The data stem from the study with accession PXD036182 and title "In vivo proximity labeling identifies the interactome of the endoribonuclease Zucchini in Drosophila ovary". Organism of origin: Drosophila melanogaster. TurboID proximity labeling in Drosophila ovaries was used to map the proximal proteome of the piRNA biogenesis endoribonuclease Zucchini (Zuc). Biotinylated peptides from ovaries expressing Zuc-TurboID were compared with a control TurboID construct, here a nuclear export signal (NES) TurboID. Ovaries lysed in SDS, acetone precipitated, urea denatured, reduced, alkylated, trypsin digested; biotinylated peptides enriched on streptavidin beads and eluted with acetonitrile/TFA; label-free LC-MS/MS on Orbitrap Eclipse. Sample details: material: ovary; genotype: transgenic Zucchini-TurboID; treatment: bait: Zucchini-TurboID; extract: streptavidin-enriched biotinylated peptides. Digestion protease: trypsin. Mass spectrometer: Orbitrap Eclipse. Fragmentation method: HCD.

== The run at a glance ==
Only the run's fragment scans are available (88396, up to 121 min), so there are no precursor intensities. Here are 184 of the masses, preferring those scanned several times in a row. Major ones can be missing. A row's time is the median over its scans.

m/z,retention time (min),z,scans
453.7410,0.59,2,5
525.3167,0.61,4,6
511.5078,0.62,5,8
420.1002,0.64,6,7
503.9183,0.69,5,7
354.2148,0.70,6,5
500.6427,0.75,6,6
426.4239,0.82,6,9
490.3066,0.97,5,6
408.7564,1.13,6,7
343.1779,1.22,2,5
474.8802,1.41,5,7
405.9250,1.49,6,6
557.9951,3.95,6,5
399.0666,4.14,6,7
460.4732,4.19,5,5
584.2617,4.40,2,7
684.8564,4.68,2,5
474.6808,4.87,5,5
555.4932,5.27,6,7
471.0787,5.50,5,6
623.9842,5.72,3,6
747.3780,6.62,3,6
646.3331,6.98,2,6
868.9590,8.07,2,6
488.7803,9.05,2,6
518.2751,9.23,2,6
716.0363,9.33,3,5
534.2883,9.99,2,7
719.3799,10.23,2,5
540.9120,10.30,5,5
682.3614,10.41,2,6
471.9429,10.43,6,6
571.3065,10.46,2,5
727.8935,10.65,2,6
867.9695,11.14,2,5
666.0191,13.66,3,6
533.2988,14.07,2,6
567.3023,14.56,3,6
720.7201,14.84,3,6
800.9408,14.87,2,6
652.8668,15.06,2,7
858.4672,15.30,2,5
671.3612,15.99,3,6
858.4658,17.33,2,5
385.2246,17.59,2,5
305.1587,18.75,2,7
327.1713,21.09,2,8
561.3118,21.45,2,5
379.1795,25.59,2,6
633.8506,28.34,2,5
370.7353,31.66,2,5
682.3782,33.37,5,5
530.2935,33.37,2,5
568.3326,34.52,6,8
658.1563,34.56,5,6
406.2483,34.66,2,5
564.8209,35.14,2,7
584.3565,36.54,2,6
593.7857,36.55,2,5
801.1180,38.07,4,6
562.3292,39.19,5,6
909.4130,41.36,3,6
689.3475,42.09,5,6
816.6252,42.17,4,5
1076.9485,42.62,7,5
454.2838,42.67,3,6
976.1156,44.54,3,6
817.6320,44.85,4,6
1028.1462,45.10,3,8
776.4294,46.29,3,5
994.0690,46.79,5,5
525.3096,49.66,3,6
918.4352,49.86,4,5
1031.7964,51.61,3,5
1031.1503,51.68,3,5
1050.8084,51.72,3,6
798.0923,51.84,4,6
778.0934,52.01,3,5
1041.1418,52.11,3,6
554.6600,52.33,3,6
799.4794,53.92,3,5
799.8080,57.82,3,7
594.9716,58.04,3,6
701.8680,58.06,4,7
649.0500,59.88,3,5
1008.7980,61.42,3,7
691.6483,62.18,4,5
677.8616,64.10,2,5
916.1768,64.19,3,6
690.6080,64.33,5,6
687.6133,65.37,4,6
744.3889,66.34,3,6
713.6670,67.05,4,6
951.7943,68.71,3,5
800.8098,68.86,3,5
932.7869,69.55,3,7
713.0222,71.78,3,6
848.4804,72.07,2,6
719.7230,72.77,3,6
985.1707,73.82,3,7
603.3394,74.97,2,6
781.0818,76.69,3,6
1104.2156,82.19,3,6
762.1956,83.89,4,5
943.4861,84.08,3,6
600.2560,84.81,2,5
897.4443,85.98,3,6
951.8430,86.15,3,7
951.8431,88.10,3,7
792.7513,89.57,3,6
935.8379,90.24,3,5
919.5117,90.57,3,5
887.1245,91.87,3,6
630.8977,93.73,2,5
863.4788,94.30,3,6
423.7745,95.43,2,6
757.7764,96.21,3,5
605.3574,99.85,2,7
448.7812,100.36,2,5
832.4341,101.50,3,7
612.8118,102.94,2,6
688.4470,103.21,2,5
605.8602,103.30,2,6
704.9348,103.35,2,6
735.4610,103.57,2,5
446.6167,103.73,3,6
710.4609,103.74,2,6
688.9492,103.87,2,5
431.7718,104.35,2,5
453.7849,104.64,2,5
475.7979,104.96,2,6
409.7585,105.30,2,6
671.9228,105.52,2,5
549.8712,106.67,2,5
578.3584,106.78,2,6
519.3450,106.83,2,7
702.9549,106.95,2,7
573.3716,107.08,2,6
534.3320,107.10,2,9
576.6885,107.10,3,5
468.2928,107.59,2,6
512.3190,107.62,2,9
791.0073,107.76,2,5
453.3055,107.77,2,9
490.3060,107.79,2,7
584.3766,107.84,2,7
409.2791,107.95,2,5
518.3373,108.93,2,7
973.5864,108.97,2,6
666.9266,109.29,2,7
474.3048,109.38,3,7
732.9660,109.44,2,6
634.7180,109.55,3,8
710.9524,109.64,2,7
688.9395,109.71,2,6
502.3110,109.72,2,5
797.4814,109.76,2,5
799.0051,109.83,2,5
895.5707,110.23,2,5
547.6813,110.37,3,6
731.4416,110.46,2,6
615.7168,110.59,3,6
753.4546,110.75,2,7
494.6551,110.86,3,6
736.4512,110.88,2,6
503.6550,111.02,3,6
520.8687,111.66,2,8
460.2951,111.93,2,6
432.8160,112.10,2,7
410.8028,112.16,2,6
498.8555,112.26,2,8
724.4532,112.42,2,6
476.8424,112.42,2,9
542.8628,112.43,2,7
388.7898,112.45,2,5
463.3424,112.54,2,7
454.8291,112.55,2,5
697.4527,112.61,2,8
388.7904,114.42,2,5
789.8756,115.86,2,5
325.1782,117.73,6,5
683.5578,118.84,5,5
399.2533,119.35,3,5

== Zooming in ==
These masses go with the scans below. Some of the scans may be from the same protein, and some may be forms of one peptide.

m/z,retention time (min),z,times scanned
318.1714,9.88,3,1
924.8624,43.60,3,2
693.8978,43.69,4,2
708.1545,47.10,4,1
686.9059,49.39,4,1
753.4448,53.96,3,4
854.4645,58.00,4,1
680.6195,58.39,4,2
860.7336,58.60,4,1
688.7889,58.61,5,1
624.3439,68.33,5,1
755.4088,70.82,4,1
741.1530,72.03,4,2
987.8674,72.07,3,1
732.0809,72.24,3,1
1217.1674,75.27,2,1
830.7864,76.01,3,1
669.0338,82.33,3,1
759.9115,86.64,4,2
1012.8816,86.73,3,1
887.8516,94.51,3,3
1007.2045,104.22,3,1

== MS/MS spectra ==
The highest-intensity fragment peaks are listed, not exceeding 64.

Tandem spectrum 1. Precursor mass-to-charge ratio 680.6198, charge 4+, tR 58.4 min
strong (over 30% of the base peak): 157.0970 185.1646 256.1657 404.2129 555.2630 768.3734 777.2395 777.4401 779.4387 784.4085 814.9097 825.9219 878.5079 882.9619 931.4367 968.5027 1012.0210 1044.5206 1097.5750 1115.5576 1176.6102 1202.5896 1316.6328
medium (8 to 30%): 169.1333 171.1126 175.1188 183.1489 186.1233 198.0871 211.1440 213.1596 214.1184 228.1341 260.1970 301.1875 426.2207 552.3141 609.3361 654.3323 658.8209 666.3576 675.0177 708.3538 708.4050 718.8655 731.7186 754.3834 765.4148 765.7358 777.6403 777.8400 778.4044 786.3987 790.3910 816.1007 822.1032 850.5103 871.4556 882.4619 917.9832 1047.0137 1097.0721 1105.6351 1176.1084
Peak labels:
260.1970 → y_2
825.9219 → y_14++
882.4619 → y_15++
917.9832 → y_16++
968.5027 → y_17++
1012.0210 → y_18++
675.0177 → y_18+++
1097.0721 → y_20++
731.7186 → y_20+++
1176.1084 → y_22++
784.4085 → y_22+++
822.1032 → y_23+++
157.0970 → b_2
256.1657 → b_3
882.9619 → y_15++ 13C
1097.5750 → y_20++ 13C
1176.6102 → y_22++ 13C
Proposed peptide: GVVIGTGLSTAIGKIRTEMSETEEIK 90%

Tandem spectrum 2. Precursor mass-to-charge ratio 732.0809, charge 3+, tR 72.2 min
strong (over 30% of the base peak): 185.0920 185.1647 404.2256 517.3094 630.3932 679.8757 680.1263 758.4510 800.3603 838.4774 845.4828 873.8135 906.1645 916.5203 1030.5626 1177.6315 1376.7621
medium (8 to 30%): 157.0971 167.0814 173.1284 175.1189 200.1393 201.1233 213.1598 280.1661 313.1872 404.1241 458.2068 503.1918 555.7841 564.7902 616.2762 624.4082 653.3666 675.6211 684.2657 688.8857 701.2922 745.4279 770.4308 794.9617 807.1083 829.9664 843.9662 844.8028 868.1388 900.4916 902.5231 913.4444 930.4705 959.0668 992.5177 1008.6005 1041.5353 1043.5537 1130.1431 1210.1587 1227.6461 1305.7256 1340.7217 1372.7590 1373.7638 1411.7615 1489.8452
Peak labels:
175.1189 → y_1
517.3094 → y_5
630.3932 → y_6
992.5177 → y_9
1372.7590 → y_13
313.1872 → b_4
1373.7638 → y_13 13C
Proposed peptide: AVAAIPEGLPAVITTC(cam)LALGTR 70%

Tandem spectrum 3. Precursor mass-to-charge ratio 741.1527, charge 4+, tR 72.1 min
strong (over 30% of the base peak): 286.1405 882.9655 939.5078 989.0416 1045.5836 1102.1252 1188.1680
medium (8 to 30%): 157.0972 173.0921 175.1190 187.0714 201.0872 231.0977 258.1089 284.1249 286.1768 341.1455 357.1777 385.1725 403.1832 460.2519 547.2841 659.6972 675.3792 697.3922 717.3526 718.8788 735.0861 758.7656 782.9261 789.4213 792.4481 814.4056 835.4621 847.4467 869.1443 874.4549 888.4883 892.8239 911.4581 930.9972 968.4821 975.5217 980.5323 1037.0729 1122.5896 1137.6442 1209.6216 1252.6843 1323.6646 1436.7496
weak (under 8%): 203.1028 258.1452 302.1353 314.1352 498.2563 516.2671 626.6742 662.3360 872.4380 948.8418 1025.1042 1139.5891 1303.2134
Peak labels:
175.1190 → y_1
460.2519 → y_4
547.2841 → y_5
675.3792 → y_6
789.4213 → y_7
888.4883 → y_8
975.5217 → y_9
1122.5896 → y_10
1209.6216 → y_11
1323.6646 → y_12
662.3360 → y_12++
1436.7496 → y_13
718.8788 → y_13++
782.9261 → y_14++
847.4467 → y_15++
882.9655 → y_16++
939.5078 → y_17++
626.6742 → y_17+++
989.0416 → y_18++
659.6972 → y_18+++
1045.5836 → y_19++
697.3922 → y_19+++
1102.1252 → y_20++
735.0861 → y_20+++
1137.6442 → y_21++
758.7656 → y_21+++
1188.1680 → y_22++
792.4481 → y_22+++
1252.6843 → y_23++
835.4621 → y_23+++
1303.2134 → y_24++
869.1443 → y_24+++
892.8239 → y_25+++
157.0972 → b_2
286.1405 → b_3
357.1777 → b_4
872.4380 → b_9
874.4549 → y_16-NH3++
930.9972 → y_17-NH3++
980.5323 → y_18-NH3++
1037.0729 → y_19-NH3++
258.1452 → a_3
173.0921 → internal AT
187.0714 → internal GE
201.0872 → internal EA
203.1028 → internal TE-CO
231.0977 → internal TE
258.1089 → internal GEA
284.1249 → internal EAT-H2O
286.1768 → internal TAL
302.1353 → internal EAT
403.1832 → internal ATET
Proposed peptide: VGEATETALIVLAEKLNSFSVNKSGLDR 99%

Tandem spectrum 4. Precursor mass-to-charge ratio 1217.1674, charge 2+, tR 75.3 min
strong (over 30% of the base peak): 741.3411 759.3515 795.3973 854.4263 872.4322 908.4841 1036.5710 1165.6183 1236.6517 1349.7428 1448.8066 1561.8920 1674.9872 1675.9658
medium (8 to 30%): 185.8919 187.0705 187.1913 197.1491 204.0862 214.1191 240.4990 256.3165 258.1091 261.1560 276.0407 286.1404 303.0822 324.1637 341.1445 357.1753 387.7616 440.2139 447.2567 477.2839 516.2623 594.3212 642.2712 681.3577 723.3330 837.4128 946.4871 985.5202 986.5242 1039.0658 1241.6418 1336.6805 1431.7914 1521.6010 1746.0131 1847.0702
Compared with scan 3, the neutral mass is about 528.26 Da lighter. Shared peaks include scan 3's b_3, b_4 and b_9. Shifted by that mass: scan 3's y_7 to 261.1560 (y_2 here), y_9 to 447.2567 (y_4 here), y_10 to 594.3212 (y_5 here), y_11 to 681.3577 (y_6 here), y_12 to 795.3973 (y_7 here).
Peak labels:
261.1560 → y_2
447.2567 → y_4
594.3212 → y_5
681.3577 → y_6
795.3973 → y_7
908.4841 → y_8
1036.5710 → y_9
1165.6183 → y_10
1236.6517 → y_11
1349.7428 → y_12
1448.8066 → y_13
1561.8920 → y_14
1674.9872 → y_15
1746.0131 → y_16
1847.0702 → y_17
1039.0658 → y_19++
286.1404 → b_3
357.1753 → b_4
759.3515 → b_8
872.4322 → b_9
985.5202 → b_10
1431.7914 → y_13-NH3
440.2139 → b_5-H2O
741.3411 → b_8-H2O
854.4263 → b_9-H2O
187.0705 → internal GE
214.1191 → internal VN
258.1091 → internal GEA
986.5242 → b_10 13C
Proposed peptide: VGEATETALIVLAEKLNSFSVNK 99%

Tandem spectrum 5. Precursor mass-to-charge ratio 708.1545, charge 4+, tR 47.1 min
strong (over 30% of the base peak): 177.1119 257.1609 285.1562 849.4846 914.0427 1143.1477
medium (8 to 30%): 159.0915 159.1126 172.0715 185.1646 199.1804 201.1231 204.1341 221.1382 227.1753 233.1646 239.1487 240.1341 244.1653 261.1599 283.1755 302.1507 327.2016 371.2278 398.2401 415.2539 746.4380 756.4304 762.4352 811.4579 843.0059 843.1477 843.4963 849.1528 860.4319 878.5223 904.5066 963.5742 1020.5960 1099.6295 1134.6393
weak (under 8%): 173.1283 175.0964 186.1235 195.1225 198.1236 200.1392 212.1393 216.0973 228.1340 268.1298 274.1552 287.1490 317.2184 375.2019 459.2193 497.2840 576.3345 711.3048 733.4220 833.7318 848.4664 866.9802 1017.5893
Peak labels: -
Proposed peptide: unassigned

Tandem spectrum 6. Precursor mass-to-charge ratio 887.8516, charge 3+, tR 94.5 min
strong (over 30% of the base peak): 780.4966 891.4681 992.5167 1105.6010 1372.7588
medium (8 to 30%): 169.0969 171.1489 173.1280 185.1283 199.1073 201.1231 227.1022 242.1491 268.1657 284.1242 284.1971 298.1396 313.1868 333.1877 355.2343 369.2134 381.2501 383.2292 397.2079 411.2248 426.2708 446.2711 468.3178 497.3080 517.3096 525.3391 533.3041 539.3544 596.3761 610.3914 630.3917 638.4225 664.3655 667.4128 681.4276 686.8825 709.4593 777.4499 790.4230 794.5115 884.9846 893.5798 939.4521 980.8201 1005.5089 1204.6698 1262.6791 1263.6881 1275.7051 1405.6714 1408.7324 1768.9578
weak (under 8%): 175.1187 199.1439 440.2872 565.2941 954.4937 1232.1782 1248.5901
Peak labels:
175.1187 → y_1
333.1877 → y_3
446.2711 → y_4
517.3096 → y_5
630.3917 → y_6
790.4230 → y_7
891.4681 → y_8
992.5167 → y_9
1105.6010 → y_10
1204.6698 → y_11
1275.7051 → y_12
1372.7588 → y_13
686.8825 → y_13++
1768.9578 → y_17
884.9846 → y_17++
185.1283 → b_2
284.1971 → b_3
355.2343 → b_4
468.3178 → b_5
539.3544 → b_6
638.4225 → b_7
709.4593 → b_8
780.4966 → b_9
893.5798 → b_10
169.0969 → internal PA
199.1073 → internal PE-CO
227.1022 → internal PE
242.1491 → internal AVA
268.1657 → internal GLP
284.1242 → internal PEG
313.1868 → internal AVAA
381.2501 → internal LPAV
397.2079 → internal IPEG
411.2248 → internal AIPE
565.2941 → internal PEGLPA
Proposed peptide: IAVALAVAAIPEGLPAVITTC(cam)LALGTR 99%

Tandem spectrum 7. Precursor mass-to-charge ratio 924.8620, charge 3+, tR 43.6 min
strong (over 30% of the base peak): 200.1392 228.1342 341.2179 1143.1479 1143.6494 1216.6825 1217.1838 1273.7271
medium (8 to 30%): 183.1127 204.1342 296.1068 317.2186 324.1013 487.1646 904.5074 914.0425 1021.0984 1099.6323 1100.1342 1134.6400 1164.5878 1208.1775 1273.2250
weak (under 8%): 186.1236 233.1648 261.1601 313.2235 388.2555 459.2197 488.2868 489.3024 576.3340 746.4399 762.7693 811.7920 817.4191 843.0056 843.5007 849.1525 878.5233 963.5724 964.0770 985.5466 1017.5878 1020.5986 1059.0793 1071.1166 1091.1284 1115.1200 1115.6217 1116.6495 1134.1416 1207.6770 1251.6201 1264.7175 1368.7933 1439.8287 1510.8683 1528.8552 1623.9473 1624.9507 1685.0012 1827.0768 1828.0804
Peak labels:
204.1342 → y_2
317.2186 → y_3
388.2555 → y_4
489.3024 → y_5
576.3340 → y_6
746.4399 → y_8
904.5074 → y_10
1017.5878 → y_11
1685.0012 → y_18
843.0056 → y_18++
878.5233 → y_19++
1827.0768 → y_20
914.0425 → y_20++
963.5724 → y_21++
1020.5986 → y_22++
1071.1166 → y_23++
1099.6323 → y_24++
1143.1479 → y_25++
1216.6825 → y_26++
1273.2250 → y_27++
849.1525 → y_27+++
228.1342 → b_2
341.2179 → b_3
488.2868 → b_4
186.1236 → y_2-H2O
1091.1284 → y_24-NH3++
1134.6400 → y_25-NH3++
1207.6770 → y_26-H2O++
1208.1775 → y_26-NH3++
1264.7175 → y_27-NH3++
200.1392 → a_2
313.2235 → a_3
233.1648 → internal LF-CO
261.1601 → internal LF
843.5007 → y_18++ 13C
964.0770 → y_21++ 13C
1021.0984 → y_22++ 13C
1100.1342 → y_24++ 13C
1143.6494 → y_25++ 13C
1217.1838 → y_26++ 13C
1273.7271 → y_27++ 13C
1828.0804 → y_20 13C
Proposed peptide: NILFSGTNVAAGKARGVVIGTGLSTAIGK 99%

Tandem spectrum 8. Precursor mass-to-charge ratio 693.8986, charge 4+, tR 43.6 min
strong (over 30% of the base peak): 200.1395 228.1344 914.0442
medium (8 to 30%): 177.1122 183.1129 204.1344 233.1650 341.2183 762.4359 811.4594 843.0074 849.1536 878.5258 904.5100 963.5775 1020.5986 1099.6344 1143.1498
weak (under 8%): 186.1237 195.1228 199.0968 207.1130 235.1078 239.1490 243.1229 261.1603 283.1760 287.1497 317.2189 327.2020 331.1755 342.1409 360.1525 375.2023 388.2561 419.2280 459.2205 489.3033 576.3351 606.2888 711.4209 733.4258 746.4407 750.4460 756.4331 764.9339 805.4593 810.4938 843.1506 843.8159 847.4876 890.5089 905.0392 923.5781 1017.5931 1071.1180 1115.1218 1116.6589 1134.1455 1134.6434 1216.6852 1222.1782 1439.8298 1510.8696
Same neutral mass as scan 7, in a different charge state and at about the same time. The peaks in common include that scan's y_20++, y_21++, y_22++, y_23++, y_24++, y_25++, y_26++ and y_27+++.
Peak labels:
204.1344 → y_2
317.2189 → y_3
388.2561 → y_4
489.3033 → y_5
576.3351 → y_6
746.4407 → y_8
847.4876 → y_9
904.5100 → y_10
1017.5931 → y_11
1116.6589 → y_12
750.4460 → y_16++
843.0074 → y_18++
878.5258 → y_19++
914.0442 → y_20++
963.5775 → y_21++
1020.5986 → y_22++
1071.1180 → y_23++
1099.6344 → y_24++
733.4258 → y_24+++
1143.1498 → y_25++
762.4359 → y_25+++
1216.6852 → y_26++
811.4594 → y_26+++
849.1536 → y_27+++
228.1344 → b_2
341.2183 → b_3
186.1237 → y_2-H2O
905.0392 → y_20-H2O++
1134.6434 → y_25-NH3++
200.1395 → a_2
207.1130 → internal FS-CO
233.1650 → internal LF-CO
235.1078 → internal FS
261.1603 → internal LF
360.1525 → internal SGTN
Proposed peptide: NILFSGTNVAAGKARGVVIGTGLSTAIGK 99%

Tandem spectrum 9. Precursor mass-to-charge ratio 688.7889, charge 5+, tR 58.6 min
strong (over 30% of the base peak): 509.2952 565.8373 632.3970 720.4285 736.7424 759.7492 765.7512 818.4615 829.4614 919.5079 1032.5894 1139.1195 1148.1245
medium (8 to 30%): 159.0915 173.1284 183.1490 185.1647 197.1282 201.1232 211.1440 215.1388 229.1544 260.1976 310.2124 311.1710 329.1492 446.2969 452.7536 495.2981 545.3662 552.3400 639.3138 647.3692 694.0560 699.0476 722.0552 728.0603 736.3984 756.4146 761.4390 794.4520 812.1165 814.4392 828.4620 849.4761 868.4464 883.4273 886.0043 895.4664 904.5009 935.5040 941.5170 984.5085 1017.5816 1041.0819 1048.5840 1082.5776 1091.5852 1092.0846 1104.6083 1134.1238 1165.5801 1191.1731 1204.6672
Peak labels:
260.1976 → y_2
446.2969 → y_4
545.3662 → y_5
632.3970 → y_6
761.4390 → y_7
818.4615 → y_8
919.5079 → y_9
1032.5894 → y_10
211.1440 → b_2
1017.5816 → b_9
509.2952 → b_9++
565.8373 → b_10++
647.3692 → b_11++
694.0560 → b_18+++
1104.6083 → b_19++
736.7424 → b_19+++
1148.1245 → b_20++
765.7512 → b_20+++
1204.6672 → b_21++
215.1388 → y_4-NH3++
1139.1195 → b_20-H2O++
183.1490 → a_2
173.1284 → internal SI-CO
201.1232 → internal SI
Proposed peptide: IPADIRITHIYSTTLRIDQSILTGESVSVIK 99%

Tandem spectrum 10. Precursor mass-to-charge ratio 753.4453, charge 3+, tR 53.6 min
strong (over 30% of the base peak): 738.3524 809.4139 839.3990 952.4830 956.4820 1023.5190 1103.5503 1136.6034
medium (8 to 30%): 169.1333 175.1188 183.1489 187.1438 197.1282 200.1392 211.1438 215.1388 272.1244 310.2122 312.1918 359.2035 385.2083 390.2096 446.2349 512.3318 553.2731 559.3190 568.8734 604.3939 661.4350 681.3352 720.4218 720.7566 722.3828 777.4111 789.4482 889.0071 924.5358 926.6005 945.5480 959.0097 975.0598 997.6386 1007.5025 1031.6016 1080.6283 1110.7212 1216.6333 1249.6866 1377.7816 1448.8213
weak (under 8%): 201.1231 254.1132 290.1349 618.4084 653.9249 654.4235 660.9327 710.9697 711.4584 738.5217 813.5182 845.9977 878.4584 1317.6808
Peak labels:
175.1188 → y_1
390.2096 → y_4
553.2731 → y_5
681.3352 → y_6
738.3524 → y_7
839.3990 → y_8
952.4830 → y_9
1023.5190 → y_10
1136.6034 → y_11
1249.6866 → y_12
1377.7816 → y_13
1448.8213 → y_14
924.5358 → y_18++
975.0598 → y_19++
1031.6016 → y_20++
720.4218 → y_21+++
197.1282 → b_2
310.2122 → b_3
618.4084 → b_12++
653.9249 → b_13++
169.1333 → a_2
183.1489 → internal PL-CO
187.1438 → internal LT-CO
200.1392 → internal KA
211.1438 → internal PL
215.1388 → internal LT
312.1918 → internal PLT
654.4235 → b_13++ 13C
720.7566 → y_21+++ 13C
Proposed peptide: VPLTSALKAKILALTGQYGTGR 99%

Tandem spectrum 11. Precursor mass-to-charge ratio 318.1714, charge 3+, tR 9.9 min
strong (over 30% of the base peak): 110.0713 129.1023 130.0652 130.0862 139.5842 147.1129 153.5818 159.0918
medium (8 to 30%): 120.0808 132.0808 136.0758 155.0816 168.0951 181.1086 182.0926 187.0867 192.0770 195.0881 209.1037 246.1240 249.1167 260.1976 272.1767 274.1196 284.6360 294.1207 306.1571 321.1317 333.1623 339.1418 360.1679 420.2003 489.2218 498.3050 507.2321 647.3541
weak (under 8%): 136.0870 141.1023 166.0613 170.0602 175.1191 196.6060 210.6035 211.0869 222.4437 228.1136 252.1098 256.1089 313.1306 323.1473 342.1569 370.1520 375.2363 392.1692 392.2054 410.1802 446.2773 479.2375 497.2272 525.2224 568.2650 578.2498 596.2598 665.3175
Peak labels:
147.1129 → y_1
260.1976 → y_2
446.2773 → y_3
647.3541 → y_6
306.1571 → b_3
153.5818 → b_3++
182.0926 → b_4++
420.2003 → b_5
210.6035 → b_5++
507.2321 → b_6
129.1023 → y_1-H2O
130.0862 → y_1-NH3
489.2218 → b_6-H2O
141.1023 → a_2
392.2054 → a_5
479.2375 → a_6
181.1086 → internal AH-CO
195.0881 → internal HG
209.1037 → internal AH
246.1240 → internal SW-CO
252.1098 → internal HGG
256.1089 → internal SW-H2O
274.1196 → internal SW
323.1473 → internal AHGG
339.1418 → internal HGGS
110.0713 → imm. H
159.0918 → imm. W
Proposed peptide: PAHGGSWIK 99%

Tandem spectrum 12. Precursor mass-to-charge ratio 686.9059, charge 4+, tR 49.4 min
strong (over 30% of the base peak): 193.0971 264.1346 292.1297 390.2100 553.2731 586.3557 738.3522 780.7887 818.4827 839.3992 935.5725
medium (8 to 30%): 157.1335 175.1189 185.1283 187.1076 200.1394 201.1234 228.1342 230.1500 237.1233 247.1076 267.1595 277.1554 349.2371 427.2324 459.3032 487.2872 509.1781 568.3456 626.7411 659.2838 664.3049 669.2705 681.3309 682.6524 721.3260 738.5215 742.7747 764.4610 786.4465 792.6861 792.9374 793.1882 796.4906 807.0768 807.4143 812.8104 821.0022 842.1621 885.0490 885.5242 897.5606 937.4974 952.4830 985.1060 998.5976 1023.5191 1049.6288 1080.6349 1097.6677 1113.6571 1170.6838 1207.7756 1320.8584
Against scan 10, the neutral mass is about 486.28 Da heavier. Shared peaks include scan 10's y_1, y_4, y_5, y_6, y_7, y_8, y_9 and y_10. Moved by the same mass: scan 10's b_3 to 796.4906 (b_8 here).
Peak labels:
175.1189 → y_1
390.2100 → y_4
553.2731 → y_5
681.3309 → y_6
738.3522 → y_7
839.3992 → y_8
952.4830 → y_9
1023.5191 → y_10
487.2872 → b_5
586.3557 → b_6
796.4906 → b_8
664.3049 → y_6-NH3
721.3260 → y_7-NH3
568.3456 → b_6-H2O
230.1500 → a_3
682.6524 → p-NH3++++
Proposed peptide: VGTTKVPLTSALKAKILALTGQYGTGR 90%

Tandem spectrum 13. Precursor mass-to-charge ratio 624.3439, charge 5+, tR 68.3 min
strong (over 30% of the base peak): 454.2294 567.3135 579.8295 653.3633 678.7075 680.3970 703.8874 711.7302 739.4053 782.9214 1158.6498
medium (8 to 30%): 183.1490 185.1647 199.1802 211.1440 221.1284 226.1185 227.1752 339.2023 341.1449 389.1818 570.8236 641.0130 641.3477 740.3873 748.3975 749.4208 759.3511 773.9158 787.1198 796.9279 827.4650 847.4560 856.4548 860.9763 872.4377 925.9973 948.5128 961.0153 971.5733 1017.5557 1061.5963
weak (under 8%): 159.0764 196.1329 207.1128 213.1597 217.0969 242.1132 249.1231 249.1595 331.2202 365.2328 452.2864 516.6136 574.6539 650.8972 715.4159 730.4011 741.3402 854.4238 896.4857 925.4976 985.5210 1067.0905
Compared with scan 3, the neutral mass is about 156.10 Da heavier. Recurring here: scan 3's b_9. Moved by the same mass, divided by the ion's charge: scan 3's y_1 to 331.2202 (y_2 here), y_12++ to 740.3873 (y_13++ here), y_13++ to 796.9279 (y_14++ here), y_14++ to 860.9763 (y_15++ here), y_15++ to 925.4976 (y_16++ here).
Peak labels:
331.2202 → y_2
740.3873 → y_13++
796.9279 → y_14++
860.9763 → y_15++
925.4976 → y_16++
961.0153 → y_17++
641.0130 → y_17+++
1017.5557 → y_18++
678.7075 → y_18+++
1067.0905 → y_19++
711.7302 → y_19+++
749.4208 → y_20+++
787.1198 → y_21+++
567.3135 → y_26^5
759.3511 → b_8
872.4377 → b_9
985.5210 → b_10
741.3402 → b_8-H2O
854.4238 → b_9-H2O
641.3477 → y_17+++ 13C
925.9973 → y_16++ 13C
Proposed peptide: VGEATETALIVLAEKLNSFSVNKSGLDRR 90%

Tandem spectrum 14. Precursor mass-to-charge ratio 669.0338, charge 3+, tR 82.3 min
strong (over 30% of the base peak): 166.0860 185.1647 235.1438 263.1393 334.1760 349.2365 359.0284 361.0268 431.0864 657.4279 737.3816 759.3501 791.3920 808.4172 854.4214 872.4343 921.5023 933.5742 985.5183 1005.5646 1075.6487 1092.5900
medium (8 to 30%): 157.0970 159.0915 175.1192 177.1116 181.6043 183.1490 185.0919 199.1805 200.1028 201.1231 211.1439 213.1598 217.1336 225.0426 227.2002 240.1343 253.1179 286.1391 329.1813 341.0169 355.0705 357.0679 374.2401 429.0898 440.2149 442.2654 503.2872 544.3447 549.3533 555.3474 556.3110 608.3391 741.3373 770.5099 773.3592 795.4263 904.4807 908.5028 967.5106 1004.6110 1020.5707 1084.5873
Against scan 4, the neutral mass is about 428.24 Da lighter. Shared peaks include scan 4's b_3, b_8, b_9 and b_10. Moved by the same mass: that scan's y_5 to 166.0860 (y_1 here), y_6 to 253.1179 (y_2 here), y_9 to 608.3391 (y_5 here), y_10 to 737.3816 (y_6 here), y_11 to 808.4172 (y_7 here).
Peak labels:
166.0860 → y_1
253.1179 → y_2
608.3391 → y_5
737.3816 → y_6
808.4172 → y_7
921.5023 → y_8
1020.5707 → y_9
157.0970 → b_2
286.1391 → b_3
759.3501 → b_8
872.4343 → b_9
985.5183 → b_10
1084.5873 → b_11
791.3920 → y_7-NH3
904.4807 → y_8-NH3
440.2149 → b_5-H2O
741.3373 → b_8-H2O
854.4214 → b_9-H2O
967.5106 → b_10-H2O
329.1813 → internal AEK
442.2654 → internal LAEK
Proposed peptide: VGEATETALIVLAEKLNSF 99%

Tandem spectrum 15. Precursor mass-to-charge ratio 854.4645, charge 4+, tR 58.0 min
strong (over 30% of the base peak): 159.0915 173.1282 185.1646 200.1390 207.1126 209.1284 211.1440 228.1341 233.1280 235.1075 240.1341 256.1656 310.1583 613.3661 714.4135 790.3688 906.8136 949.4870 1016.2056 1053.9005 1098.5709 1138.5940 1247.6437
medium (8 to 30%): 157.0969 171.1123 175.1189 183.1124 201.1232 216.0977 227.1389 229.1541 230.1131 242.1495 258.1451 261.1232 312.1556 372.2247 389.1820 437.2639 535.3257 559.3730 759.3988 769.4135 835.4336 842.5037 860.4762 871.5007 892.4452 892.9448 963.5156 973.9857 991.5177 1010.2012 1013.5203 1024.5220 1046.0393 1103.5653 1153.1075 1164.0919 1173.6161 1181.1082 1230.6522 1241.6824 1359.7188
Relative to scan 1, this peptide measures about 695.38 Da heavier. Shared peaks include scan 1's b_2 and b_3. Moved by the same mass, divided by the ion's charge: that scan's y_14++ to 1173.6161 (y_20++ here), y_18++ to 1359.7188 (y_24++ here), y_18+++ to 906.8136 (y_24+++ here), y_20+++ to 963.5156 (y_26+++ here), y_22+++ to 1016.2056 (y_28+++ here).
Peak labels:
613.3661 → y_5
714.4135 → y_6
842.5037 → y_7
1024.5220 → y_17++
1173.6161 → y_20++
1359.7188 → y_24++
906.8136 → y_24+++
963.5156 → y_26+++
1016.2056 → y_28+++
1053.9005 → y_29+++
157.0969 → b_2
256.1656 → b_3
258.1451 → y_2-NH3
216.0977 → internal GTG
242.1495 → internal AIG
Proposed peptide: GVVIGTGLSTAIGKIRTEMSETEEIKTPLQQK 90%

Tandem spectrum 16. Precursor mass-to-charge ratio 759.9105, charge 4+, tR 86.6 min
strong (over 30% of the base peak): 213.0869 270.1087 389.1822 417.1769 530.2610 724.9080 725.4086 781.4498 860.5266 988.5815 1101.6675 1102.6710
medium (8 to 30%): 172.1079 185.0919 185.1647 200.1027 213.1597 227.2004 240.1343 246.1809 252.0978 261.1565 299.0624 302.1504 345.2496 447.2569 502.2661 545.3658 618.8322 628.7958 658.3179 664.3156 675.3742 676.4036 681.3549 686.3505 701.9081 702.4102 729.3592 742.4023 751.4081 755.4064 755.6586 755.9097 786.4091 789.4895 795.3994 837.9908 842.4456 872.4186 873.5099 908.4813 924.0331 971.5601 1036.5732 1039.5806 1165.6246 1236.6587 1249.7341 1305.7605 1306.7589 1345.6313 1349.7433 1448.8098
Compared with scan 4, the neutral mass is about 603.29 Da heavier. The peaks in common include that scan's y_6, y_7, y_8, y_9, y_10, y_11, y_12 and y_13.
Peak labels:
261.1565 → y_2
447.2569 → y_4
681.3549 → y_6
795.3994 → y_7
908.4813 → y_8
1036.5732 → y_9
1165.6246 → y_10
1236.6587 → y_11
618.8322 → y_11++
1349.7433 → y_12
675.3742 → y_12++
1448.8098 → y_13
724.9080 → y_13++
781.4498 → y_14++
837.9908 → y_15++
873.5099 → y_16++
924.0331 → y_17++
200.1027 → b_2
686.3505 → b_6-NH3
872.4186 → b_8-NH3
1345.6313 → b_13-NH3
729.3592 → b_14-H2O++
172.1079 → a_2
755.4064 → p-H2O++++
755.6586 → p-NH3++++
725.4086 → y_13++ 13C
755.9097 → p-NH3++++ 13C
Proposed peptide: QAFEKVGEATETALIVLAEKLNSFSVNK 99%
Likely interfering peptide: DPGFIQALMTVVVK (2+), giving b_2 213.0869, y_2 246.1809, b_3 270.1087, y_3 345.2496, b_4 417.1769, b_5 530.2610, y_5 545.3658, b_6 658.3179, y_6 676.4036, y_7 789.4895, b_8 842.4456, y_8 860.5266, y_9 988.5815, y_10 1101.6675, y_12 1305.7605

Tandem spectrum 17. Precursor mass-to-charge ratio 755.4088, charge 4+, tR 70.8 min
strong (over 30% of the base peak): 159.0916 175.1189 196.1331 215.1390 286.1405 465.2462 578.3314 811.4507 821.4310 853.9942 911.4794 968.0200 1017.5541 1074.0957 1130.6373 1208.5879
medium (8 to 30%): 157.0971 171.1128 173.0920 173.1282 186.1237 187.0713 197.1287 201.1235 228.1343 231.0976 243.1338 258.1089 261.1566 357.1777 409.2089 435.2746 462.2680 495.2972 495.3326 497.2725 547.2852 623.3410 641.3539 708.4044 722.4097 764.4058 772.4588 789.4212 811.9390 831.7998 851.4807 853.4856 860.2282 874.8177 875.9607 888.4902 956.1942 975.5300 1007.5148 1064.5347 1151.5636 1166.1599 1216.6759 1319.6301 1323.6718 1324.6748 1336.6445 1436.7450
Compared with scan 3, this peptide measures about 57.02 Da heavier. Shared peaks include that scan's b_4, y_1, y_5, y_7, y_8, y_9, y_12 and y_13. Shifted by that mass, divided by the ion's charge: scan 3's y_15++ to 875.9607, y_16++ to 911.4794, y_17++ to 968.0200, y_18++ to 1017.5541, y_19++ to 1074.0957.
Peak labels:
175.1189 → y_1
547.2852 → y_5
789.4212 → y_7
888.4902 → y_8
975.5300 → y_9
1323.6718 → y_12
1436.7450 → y_13
875.9607 → y_15++
911.4794 → y_16++
968.0200 → y_17++
1017.5541 → y_18++
1074.0957 → y_19++
1130.6373 → y_20++
1166.1599 → y_21++
1216.6759 → y_22++
157.0971 → b_2
286.1405 → b_3
357.1777 → b_4
258.1089 → internal GEA
1324.6748 → y_12 13C
Proposed peptide: VGEATETALIVLAEK(cam)LNSFSVNKSGLDR 70%

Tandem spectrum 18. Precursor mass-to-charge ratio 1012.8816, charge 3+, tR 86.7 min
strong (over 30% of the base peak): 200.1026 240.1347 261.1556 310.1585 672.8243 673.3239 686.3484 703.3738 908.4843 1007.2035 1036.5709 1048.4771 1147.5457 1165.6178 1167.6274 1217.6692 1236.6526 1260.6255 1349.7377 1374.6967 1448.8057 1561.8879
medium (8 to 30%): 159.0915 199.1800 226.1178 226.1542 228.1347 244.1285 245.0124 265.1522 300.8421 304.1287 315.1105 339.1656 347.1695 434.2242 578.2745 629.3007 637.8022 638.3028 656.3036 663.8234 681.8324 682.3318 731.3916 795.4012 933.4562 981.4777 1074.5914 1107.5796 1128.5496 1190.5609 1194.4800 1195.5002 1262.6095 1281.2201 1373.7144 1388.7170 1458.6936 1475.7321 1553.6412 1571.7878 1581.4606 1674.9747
The same neutral mass as scan 16, in a different charge state and at about the same time. Recurring here: that scan's y_2, y_7, y_8, y_9, y_10, y_11, y_12 and y_13.
Peak labels:
261.1556 → y_2
795.4012 → y_7
908.4843 → y_8
1036.5709 → y_9
1165.6178 → y_10
1236.6526 → y_11
1349.7377 → y_12
1448.8057 → y_13
1561.8879 → y_14
1674.9747 → y_15
1074.5914 → y_20++
1167.6274 → y_22++
1281.2201 → y_24++
200.1026 → b_2
347.1695 → b_3
703.3738 → b_6
1190.5609 → b_11
681.8324 → b_13++
1475.7321 → b_14
244.1285 → y_2-NH3
686.3484 → b_6-NH3
637.8022 → b_12-NH3++
672.8243 → b_13-H2O++
1458.6936 → b_14-NH3
1571.7878 → b_15-NH3
1007.2035 → p-NH3+++
228.1347 → internal LN
638.3028 → b_12-NH3++ 13C
673.3239 → b_13-H2O++ 13C
682.3318 → b_13++ 13C
Proposed peptide: QAFEKVGEATETALIVLAEKLNSFSVNK 99%

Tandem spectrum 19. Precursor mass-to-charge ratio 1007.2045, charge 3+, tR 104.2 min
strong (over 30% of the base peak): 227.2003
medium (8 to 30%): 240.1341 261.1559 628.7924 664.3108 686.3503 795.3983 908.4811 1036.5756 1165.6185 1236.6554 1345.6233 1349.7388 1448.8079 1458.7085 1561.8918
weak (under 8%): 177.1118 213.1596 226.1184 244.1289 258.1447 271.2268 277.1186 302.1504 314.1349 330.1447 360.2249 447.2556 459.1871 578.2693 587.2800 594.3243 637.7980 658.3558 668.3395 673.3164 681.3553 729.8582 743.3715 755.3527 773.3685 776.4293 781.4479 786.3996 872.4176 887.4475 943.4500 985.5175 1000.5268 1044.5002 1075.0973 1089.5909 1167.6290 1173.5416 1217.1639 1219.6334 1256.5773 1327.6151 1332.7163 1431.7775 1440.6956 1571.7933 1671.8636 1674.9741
Compared with scan 16, the neutral mass is about 17.02 Da lighter. Recurring here: scan 16's y_7, y_8, y_9, y_10, y_11, y_12, y_13 and y_14++.
Peak labels:
261.1559 → y_2
360.2249 → y_3
447.2556 → y_4
594.3243 → y_5
681.3553 → y_6
795.3983 → y_7
908.4811 → y_8
1036.5756 → y_9
1165.6185 → y_10
1236.6554 → y_11
1349.7388 → y_12
1448.8079 → y_13
1561.8918 → y_14
781.4479 → y_14++
1674.9741 → y_15
1167.6290 → y_22++
1217.1639 → y_23++
330.1447 → b_3
459.1871 → b_4
587.2800 → b_5
686.3503 → b_6
743.3715 → b_7
872.4176 → b_8
943.4500 → b_9
1044.5002 → b_10
1173.5416 → b_11
637.7980 → b_12++
1345.6233 → b_13
673.3164 → b_13++
1458.7085 → b_14
729.8582 → b_14++
1571.7933 → b_15
786.3996 → b_15++
244.1289 → y_2-NH3
1219.6334 → y_11-NH3
1332.7163 → y_12-NH3
1431.7775 → y_13-NH3
668.3395 → b_6-H2O
578.2693 → b_11-H2O++
1256.5773 → b_12-H2O
628.7924 → b_12-H2O++
1327.6151 → b_13-H2O
664.3108 → b_13-H2O++
1440.6956 → b_14-H2O
302.1504 → a_3
658.3558 → a_6
213.1596 → internal IV
240.1341 → internal EK-H2O
258.1447 → internal EK
277.1186 → internal FE
Proposed peptide: (pyro)-QAFEKVGEATETALIVLAEKLNSFSVNK 99%

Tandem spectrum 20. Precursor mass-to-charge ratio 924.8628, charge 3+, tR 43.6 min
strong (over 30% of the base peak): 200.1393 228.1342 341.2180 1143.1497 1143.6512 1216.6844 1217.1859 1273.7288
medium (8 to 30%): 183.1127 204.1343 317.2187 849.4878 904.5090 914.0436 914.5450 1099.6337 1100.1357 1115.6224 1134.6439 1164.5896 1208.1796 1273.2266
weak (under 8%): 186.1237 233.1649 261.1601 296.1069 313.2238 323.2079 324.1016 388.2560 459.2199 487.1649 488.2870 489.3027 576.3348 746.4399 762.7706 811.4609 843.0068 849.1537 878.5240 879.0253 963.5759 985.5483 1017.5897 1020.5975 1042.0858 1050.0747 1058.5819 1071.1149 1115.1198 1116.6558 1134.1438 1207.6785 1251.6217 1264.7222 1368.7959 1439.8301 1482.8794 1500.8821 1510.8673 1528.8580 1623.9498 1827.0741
Same neutral mass as scan 8, at another charge and at about the same time. The peaks in common include scan 8's y_21++, y_22++, y_23++, y_24++, y_25++, y_26++, y_26+++ and y_27+++.
Peak labels:
204.1343 → y_2
317.2187 → y_3
388.2560 → y_4
489.3027 → y_5
576.3348 → y_6
746.4399 → y_8
904.5090 → y_10
1017.5897 → y_11
1116.6558 → y_12
843.0068 → y_18++
878.5240 → y_19++
1827.0741 → y_20
914.0436 → y_20++
963.5759 → y_21++
1020.5975 → y_22++
1071.1149 → y_23++
1099.6337 → y_24++
1143.1497 → y_25++
1216.6844 → y_26++
811.4609 → y_26+++
1273.2266 → y_27++
849.1537 → y_27+++
228.1342 → b_2
341.2180 → b_3
488.2870 → b_4
186.1237 → y_2-H2O
1134.6439 → y_25-NH3++
1207.6785 → y_26-H2O++
1208.1796 → y_26-NH3++
1264.7222 → y_27-NH3++
323.2079 → b_3-H2O
200.1393 → a_2
313.2238 → a_3
233.1649 → internal LF-CO
261.1601 → internal LF
849.4878 → y_27+++ 13C
879.0253 → y_19++ 13C
914.5450 → y_20++ 13C
1100.1357 → y_24++ 13C
1143.6512 → y_25++ 13C
1217.1859 → y_26++ 13C
1273.7288 → y_27++ 13C
Proposed peptide: NILFSGTNVAAGKARGVVIGTGLSTAIGK 99%

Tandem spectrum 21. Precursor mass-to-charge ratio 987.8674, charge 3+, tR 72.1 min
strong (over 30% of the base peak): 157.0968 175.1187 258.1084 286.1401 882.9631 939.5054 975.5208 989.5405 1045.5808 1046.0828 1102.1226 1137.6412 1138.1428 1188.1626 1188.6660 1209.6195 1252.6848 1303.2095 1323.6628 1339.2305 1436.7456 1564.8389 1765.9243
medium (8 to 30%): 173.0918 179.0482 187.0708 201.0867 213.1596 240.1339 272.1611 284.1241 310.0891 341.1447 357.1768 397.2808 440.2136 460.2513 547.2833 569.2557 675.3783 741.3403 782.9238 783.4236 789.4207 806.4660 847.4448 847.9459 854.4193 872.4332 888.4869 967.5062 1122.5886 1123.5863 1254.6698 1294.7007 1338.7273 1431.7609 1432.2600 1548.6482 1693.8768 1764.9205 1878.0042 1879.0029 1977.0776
The same neutral mass as scan 3, in a different charge state and at about the same time. Recurring here: scan 3's y_16++, y_17++, y_19++, y_20++, y_21++, y_22++, y_23++ and y_24++.
Peak labels:
175.1187 → y_1
460.2513 → y_4
547.2833 → y_5
675.3783 → y_6
789.4207 → y_7
888.4869 → y_8
975.5208 → y_9
1122.5886 → y_10
1209.6195 → y_11
1323.6628 → y_12
1436.7456 → y_13
1564.8389 → y_14
782.9238 → y_14++
1693.8768 → y_15
847.4448 → y_15++
1764.9205 → y_16
882.9631 → y_16++
1878.0042 → y_17
939.5054 → y_17++
1977.0776 → y_18
1045.5808 → y_19++
1102.1226 → y_20++
1137.6412 → y_21++
1188.1626 → y_22++
1252.6848 → y_23++
1303.2095 → y_24++
1338.7273 → y_25++
1431.7609 → y_27++
157.0968 → b_2
286.1401 → b_3
357.1768 → b_4
872.4332 → b_9
1294.7007 → y_24-NH3++
440.2136 → b_5-H2O
569.2557 → b_6-H2O
741.3403 → b_8-H2O
854.4193 → b_9-H2O
967.5062 → b_10-H2O
173.0918 → internal AT
187.0708 → internal GE
201.0867 → internal EA
213.1596 → internal IV
258.1084 → internal GEA
397.2808 → internal ALIV
783.4236 → y_14++ 13C
847.9459 → y_15++ 13C
1046.0828 → y_19++ 13C
1123.5863 → y_10 13C
1138.1428 → y_21++ 13C
1188.6660 → y_22++ 13C
1339.2305 → y_25++ 13C
1432.2600 → y_27++ 13C
1765.9243 → y_16 13C
1879.0029 → y_17 13C
Proposed peptide: VGEATETALIVLAEKLNSFSVNKSGLDR 99%

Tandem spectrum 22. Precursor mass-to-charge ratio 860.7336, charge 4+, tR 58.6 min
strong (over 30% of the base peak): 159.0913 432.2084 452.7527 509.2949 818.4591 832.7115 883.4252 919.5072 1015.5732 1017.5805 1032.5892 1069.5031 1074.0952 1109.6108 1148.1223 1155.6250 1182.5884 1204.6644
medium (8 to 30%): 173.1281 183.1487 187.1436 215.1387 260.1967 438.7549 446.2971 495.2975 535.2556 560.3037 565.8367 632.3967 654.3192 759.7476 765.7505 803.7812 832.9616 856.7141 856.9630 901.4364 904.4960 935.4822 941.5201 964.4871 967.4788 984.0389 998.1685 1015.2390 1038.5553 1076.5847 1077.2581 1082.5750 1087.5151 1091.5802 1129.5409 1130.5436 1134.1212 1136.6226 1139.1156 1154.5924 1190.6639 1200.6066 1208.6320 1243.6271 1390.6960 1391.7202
The same neutral mass as scan 9, at another charge and at about the same time. The peaks in common include scan 9's b_20+++, b_21++, y_2, y_4, y_6, y_8, y_9 and y_10.
Peak labels:
260.1967 → y_2
446.2971 → y_4
632.3967 → y_6
818.4591 → y_8
919.5072 → y_9
1032.5892 → y_10
1074.0952 → y_20++
1155.6250 → y_21++
1015.2390 → y_27+++
1077.2581 → y_29+++
1109.6108 → y_30+++
1017.5805 → b_9
509.2949 → b_9++
565.8367 → b_10++
1148.1223 → b_20++
765.7505 → b_20+++
1204.6644 → b_21++
215.1387 → y_4-NH3++
1139.1156 → b_20-H2O++
183.1487 → a_2
1015.5732 → y_27+++ 13C
Proposed peptide: IPADIRITHIYSTTLRIDQSILTGESVSVIK 90%

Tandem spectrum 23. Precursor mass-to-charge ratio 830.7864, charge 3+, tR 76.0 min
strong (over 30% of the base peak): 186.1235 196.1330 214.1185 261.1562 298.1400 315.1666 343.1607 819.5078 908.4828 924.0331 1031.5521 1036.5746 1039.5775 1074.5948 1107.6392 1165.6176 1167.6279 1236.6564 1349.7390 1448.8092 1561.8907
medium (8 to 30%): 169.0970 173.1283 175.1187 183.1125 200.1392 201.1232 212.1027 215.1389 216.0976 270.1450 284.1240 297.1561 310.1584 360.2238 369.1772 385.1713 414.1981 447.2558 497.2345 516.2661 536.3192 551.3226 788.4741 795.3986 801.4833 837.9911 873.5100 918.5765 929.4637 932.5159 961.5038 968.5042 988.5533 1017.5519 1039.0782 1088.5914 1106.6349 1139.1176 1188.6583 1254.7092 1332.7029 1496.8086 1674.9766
Compared with scan 4, this peptide measures about 57.02 Da heavier. The peaks in common include that scan's y_9, y_10, y_11, y_12, y_13, y_14, y_15 and y_19++. Shifted by that mass: that scan's b_3 to 343.1607, b_4 to 414.1981, b_9 to 929.4637.
Peak labels:
261.1562 → y_2
360.2238 → y_3
447.2558 → y_4
795.3986 → y_7
908.4828 → y_8
1036.5746 → y_9
1165.6176 → y_10
1236.6564 → y_11
1349.7390 → y_12
1448.8092 → y_13
1561.8907 → y_14
1674.9766 → y_15
837.9911 → y_15++
873.5100 → y_16++
924.0331 → y_17++
988.5533 → y_18++
1039.0782 → y_19++
1074.5948 → y_20++
1139.1176 → y_21++
1167.6279 → y_22++
214.1185 → b_2
343.1607 → b_3
414.1981 → b_4
929.4637 → b_9
1332.7029 → y_12-NH3
497.2345 → b_5-H2O
186.1235 → a_2
315.1666 → a_3
1039.5775 → y_19++ 13C
Proposed peptide: (cam)-VGEATETALIVLAEKLNSFSVNK 70%

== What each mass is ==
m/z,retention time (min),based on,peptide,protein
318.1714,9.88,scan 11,PAHGGSWIK,SERCA
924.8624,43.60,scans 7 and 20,NILFSGTNVAAGKARGVVIGTGLSTAIGK,SERCA
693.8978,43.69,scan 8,NILFSGTNVAAGKARGVVIGTGLSTAIGK,SERCA
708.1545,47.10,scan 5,unassigned,-
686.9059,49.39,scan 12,VGTTKVPLTSALKAKILALTGQYGTGR,SERCA
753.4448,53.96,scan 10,VPLTSALKAKILALTGQYGTGR,SERCA
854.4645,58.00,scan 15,GVVIGTGLSTAIGKIRTEMSETEEIKTPLQQK,SERCA
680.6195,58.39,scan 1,GVVIGTGLSTAIGKIRTEMSETEEIK,SERCA
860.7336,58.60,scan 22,IPADIRITHIYSTTLRIDQSILTGESVSVIK,SERCA
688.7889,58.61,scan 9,IPADIRITHIYSTTLRIDQSILTGESVSVIK,SERCA
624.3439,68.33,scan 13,VGEATETALIVLAEKLNSFSVNKSGLDRR,SERCA
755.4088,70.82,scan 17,VGEATETALIVLAEK(cam)LNSFSVNKSGLDR (uncertain),"SERCA, if the peptide is right"
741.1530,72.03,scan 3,VGEATETALIVLAEKLNSFSVNKSGLDR,SERCA
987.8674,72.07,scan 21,VGEATETALIVLAEKLNSFSVNKSGLDR,SERCA
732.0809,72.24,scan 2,AVAAIPEGLPAVITTC(cam)LALGTR (uncertain),"SERCA, if the peptide is right"
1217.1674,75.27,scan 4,VGEATETALIVLAEKLNSFSVNK,SERCA
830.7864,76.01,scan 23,(cam)-VGEATETALIVLAEKLNSFSVNK (uncertain),"SERCA, if the peptide is right"
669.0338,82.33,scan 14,VGEATETALIVLAEKLNSF,SERCA
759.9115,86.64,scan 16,QAFEKVGEATETALIVLAEKLNSFSVNK,SERCA
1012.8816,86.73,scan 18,QAFEKVGEATETALIVLAEKLNSFSVNK,SERCA
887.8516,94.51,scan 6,IAVALAVAAIPEGLPAVITTC(cam)LALGTR,SERCA
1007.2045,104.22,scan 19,(pyro)-QAFEKVGEATETALIVLAEKLNSFSVNK,SERCA

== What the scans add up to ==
- Scans 1, 3, 4, 6, 7, 8, 9, 10, 11, 12, 13, 14, 15, 16, 18, 19, 20, 21 and 22: 13 peptides of Calcium-transporting ATPase sarcoplasmic/endoplasmic reticulum type (SERCA, P22700). These scans cover residues 159-189, 206-252, 282-290, 298-324, 432-465 and 530-556 of its 1020 residues. Scans 2, 17 and 23 may belong here too.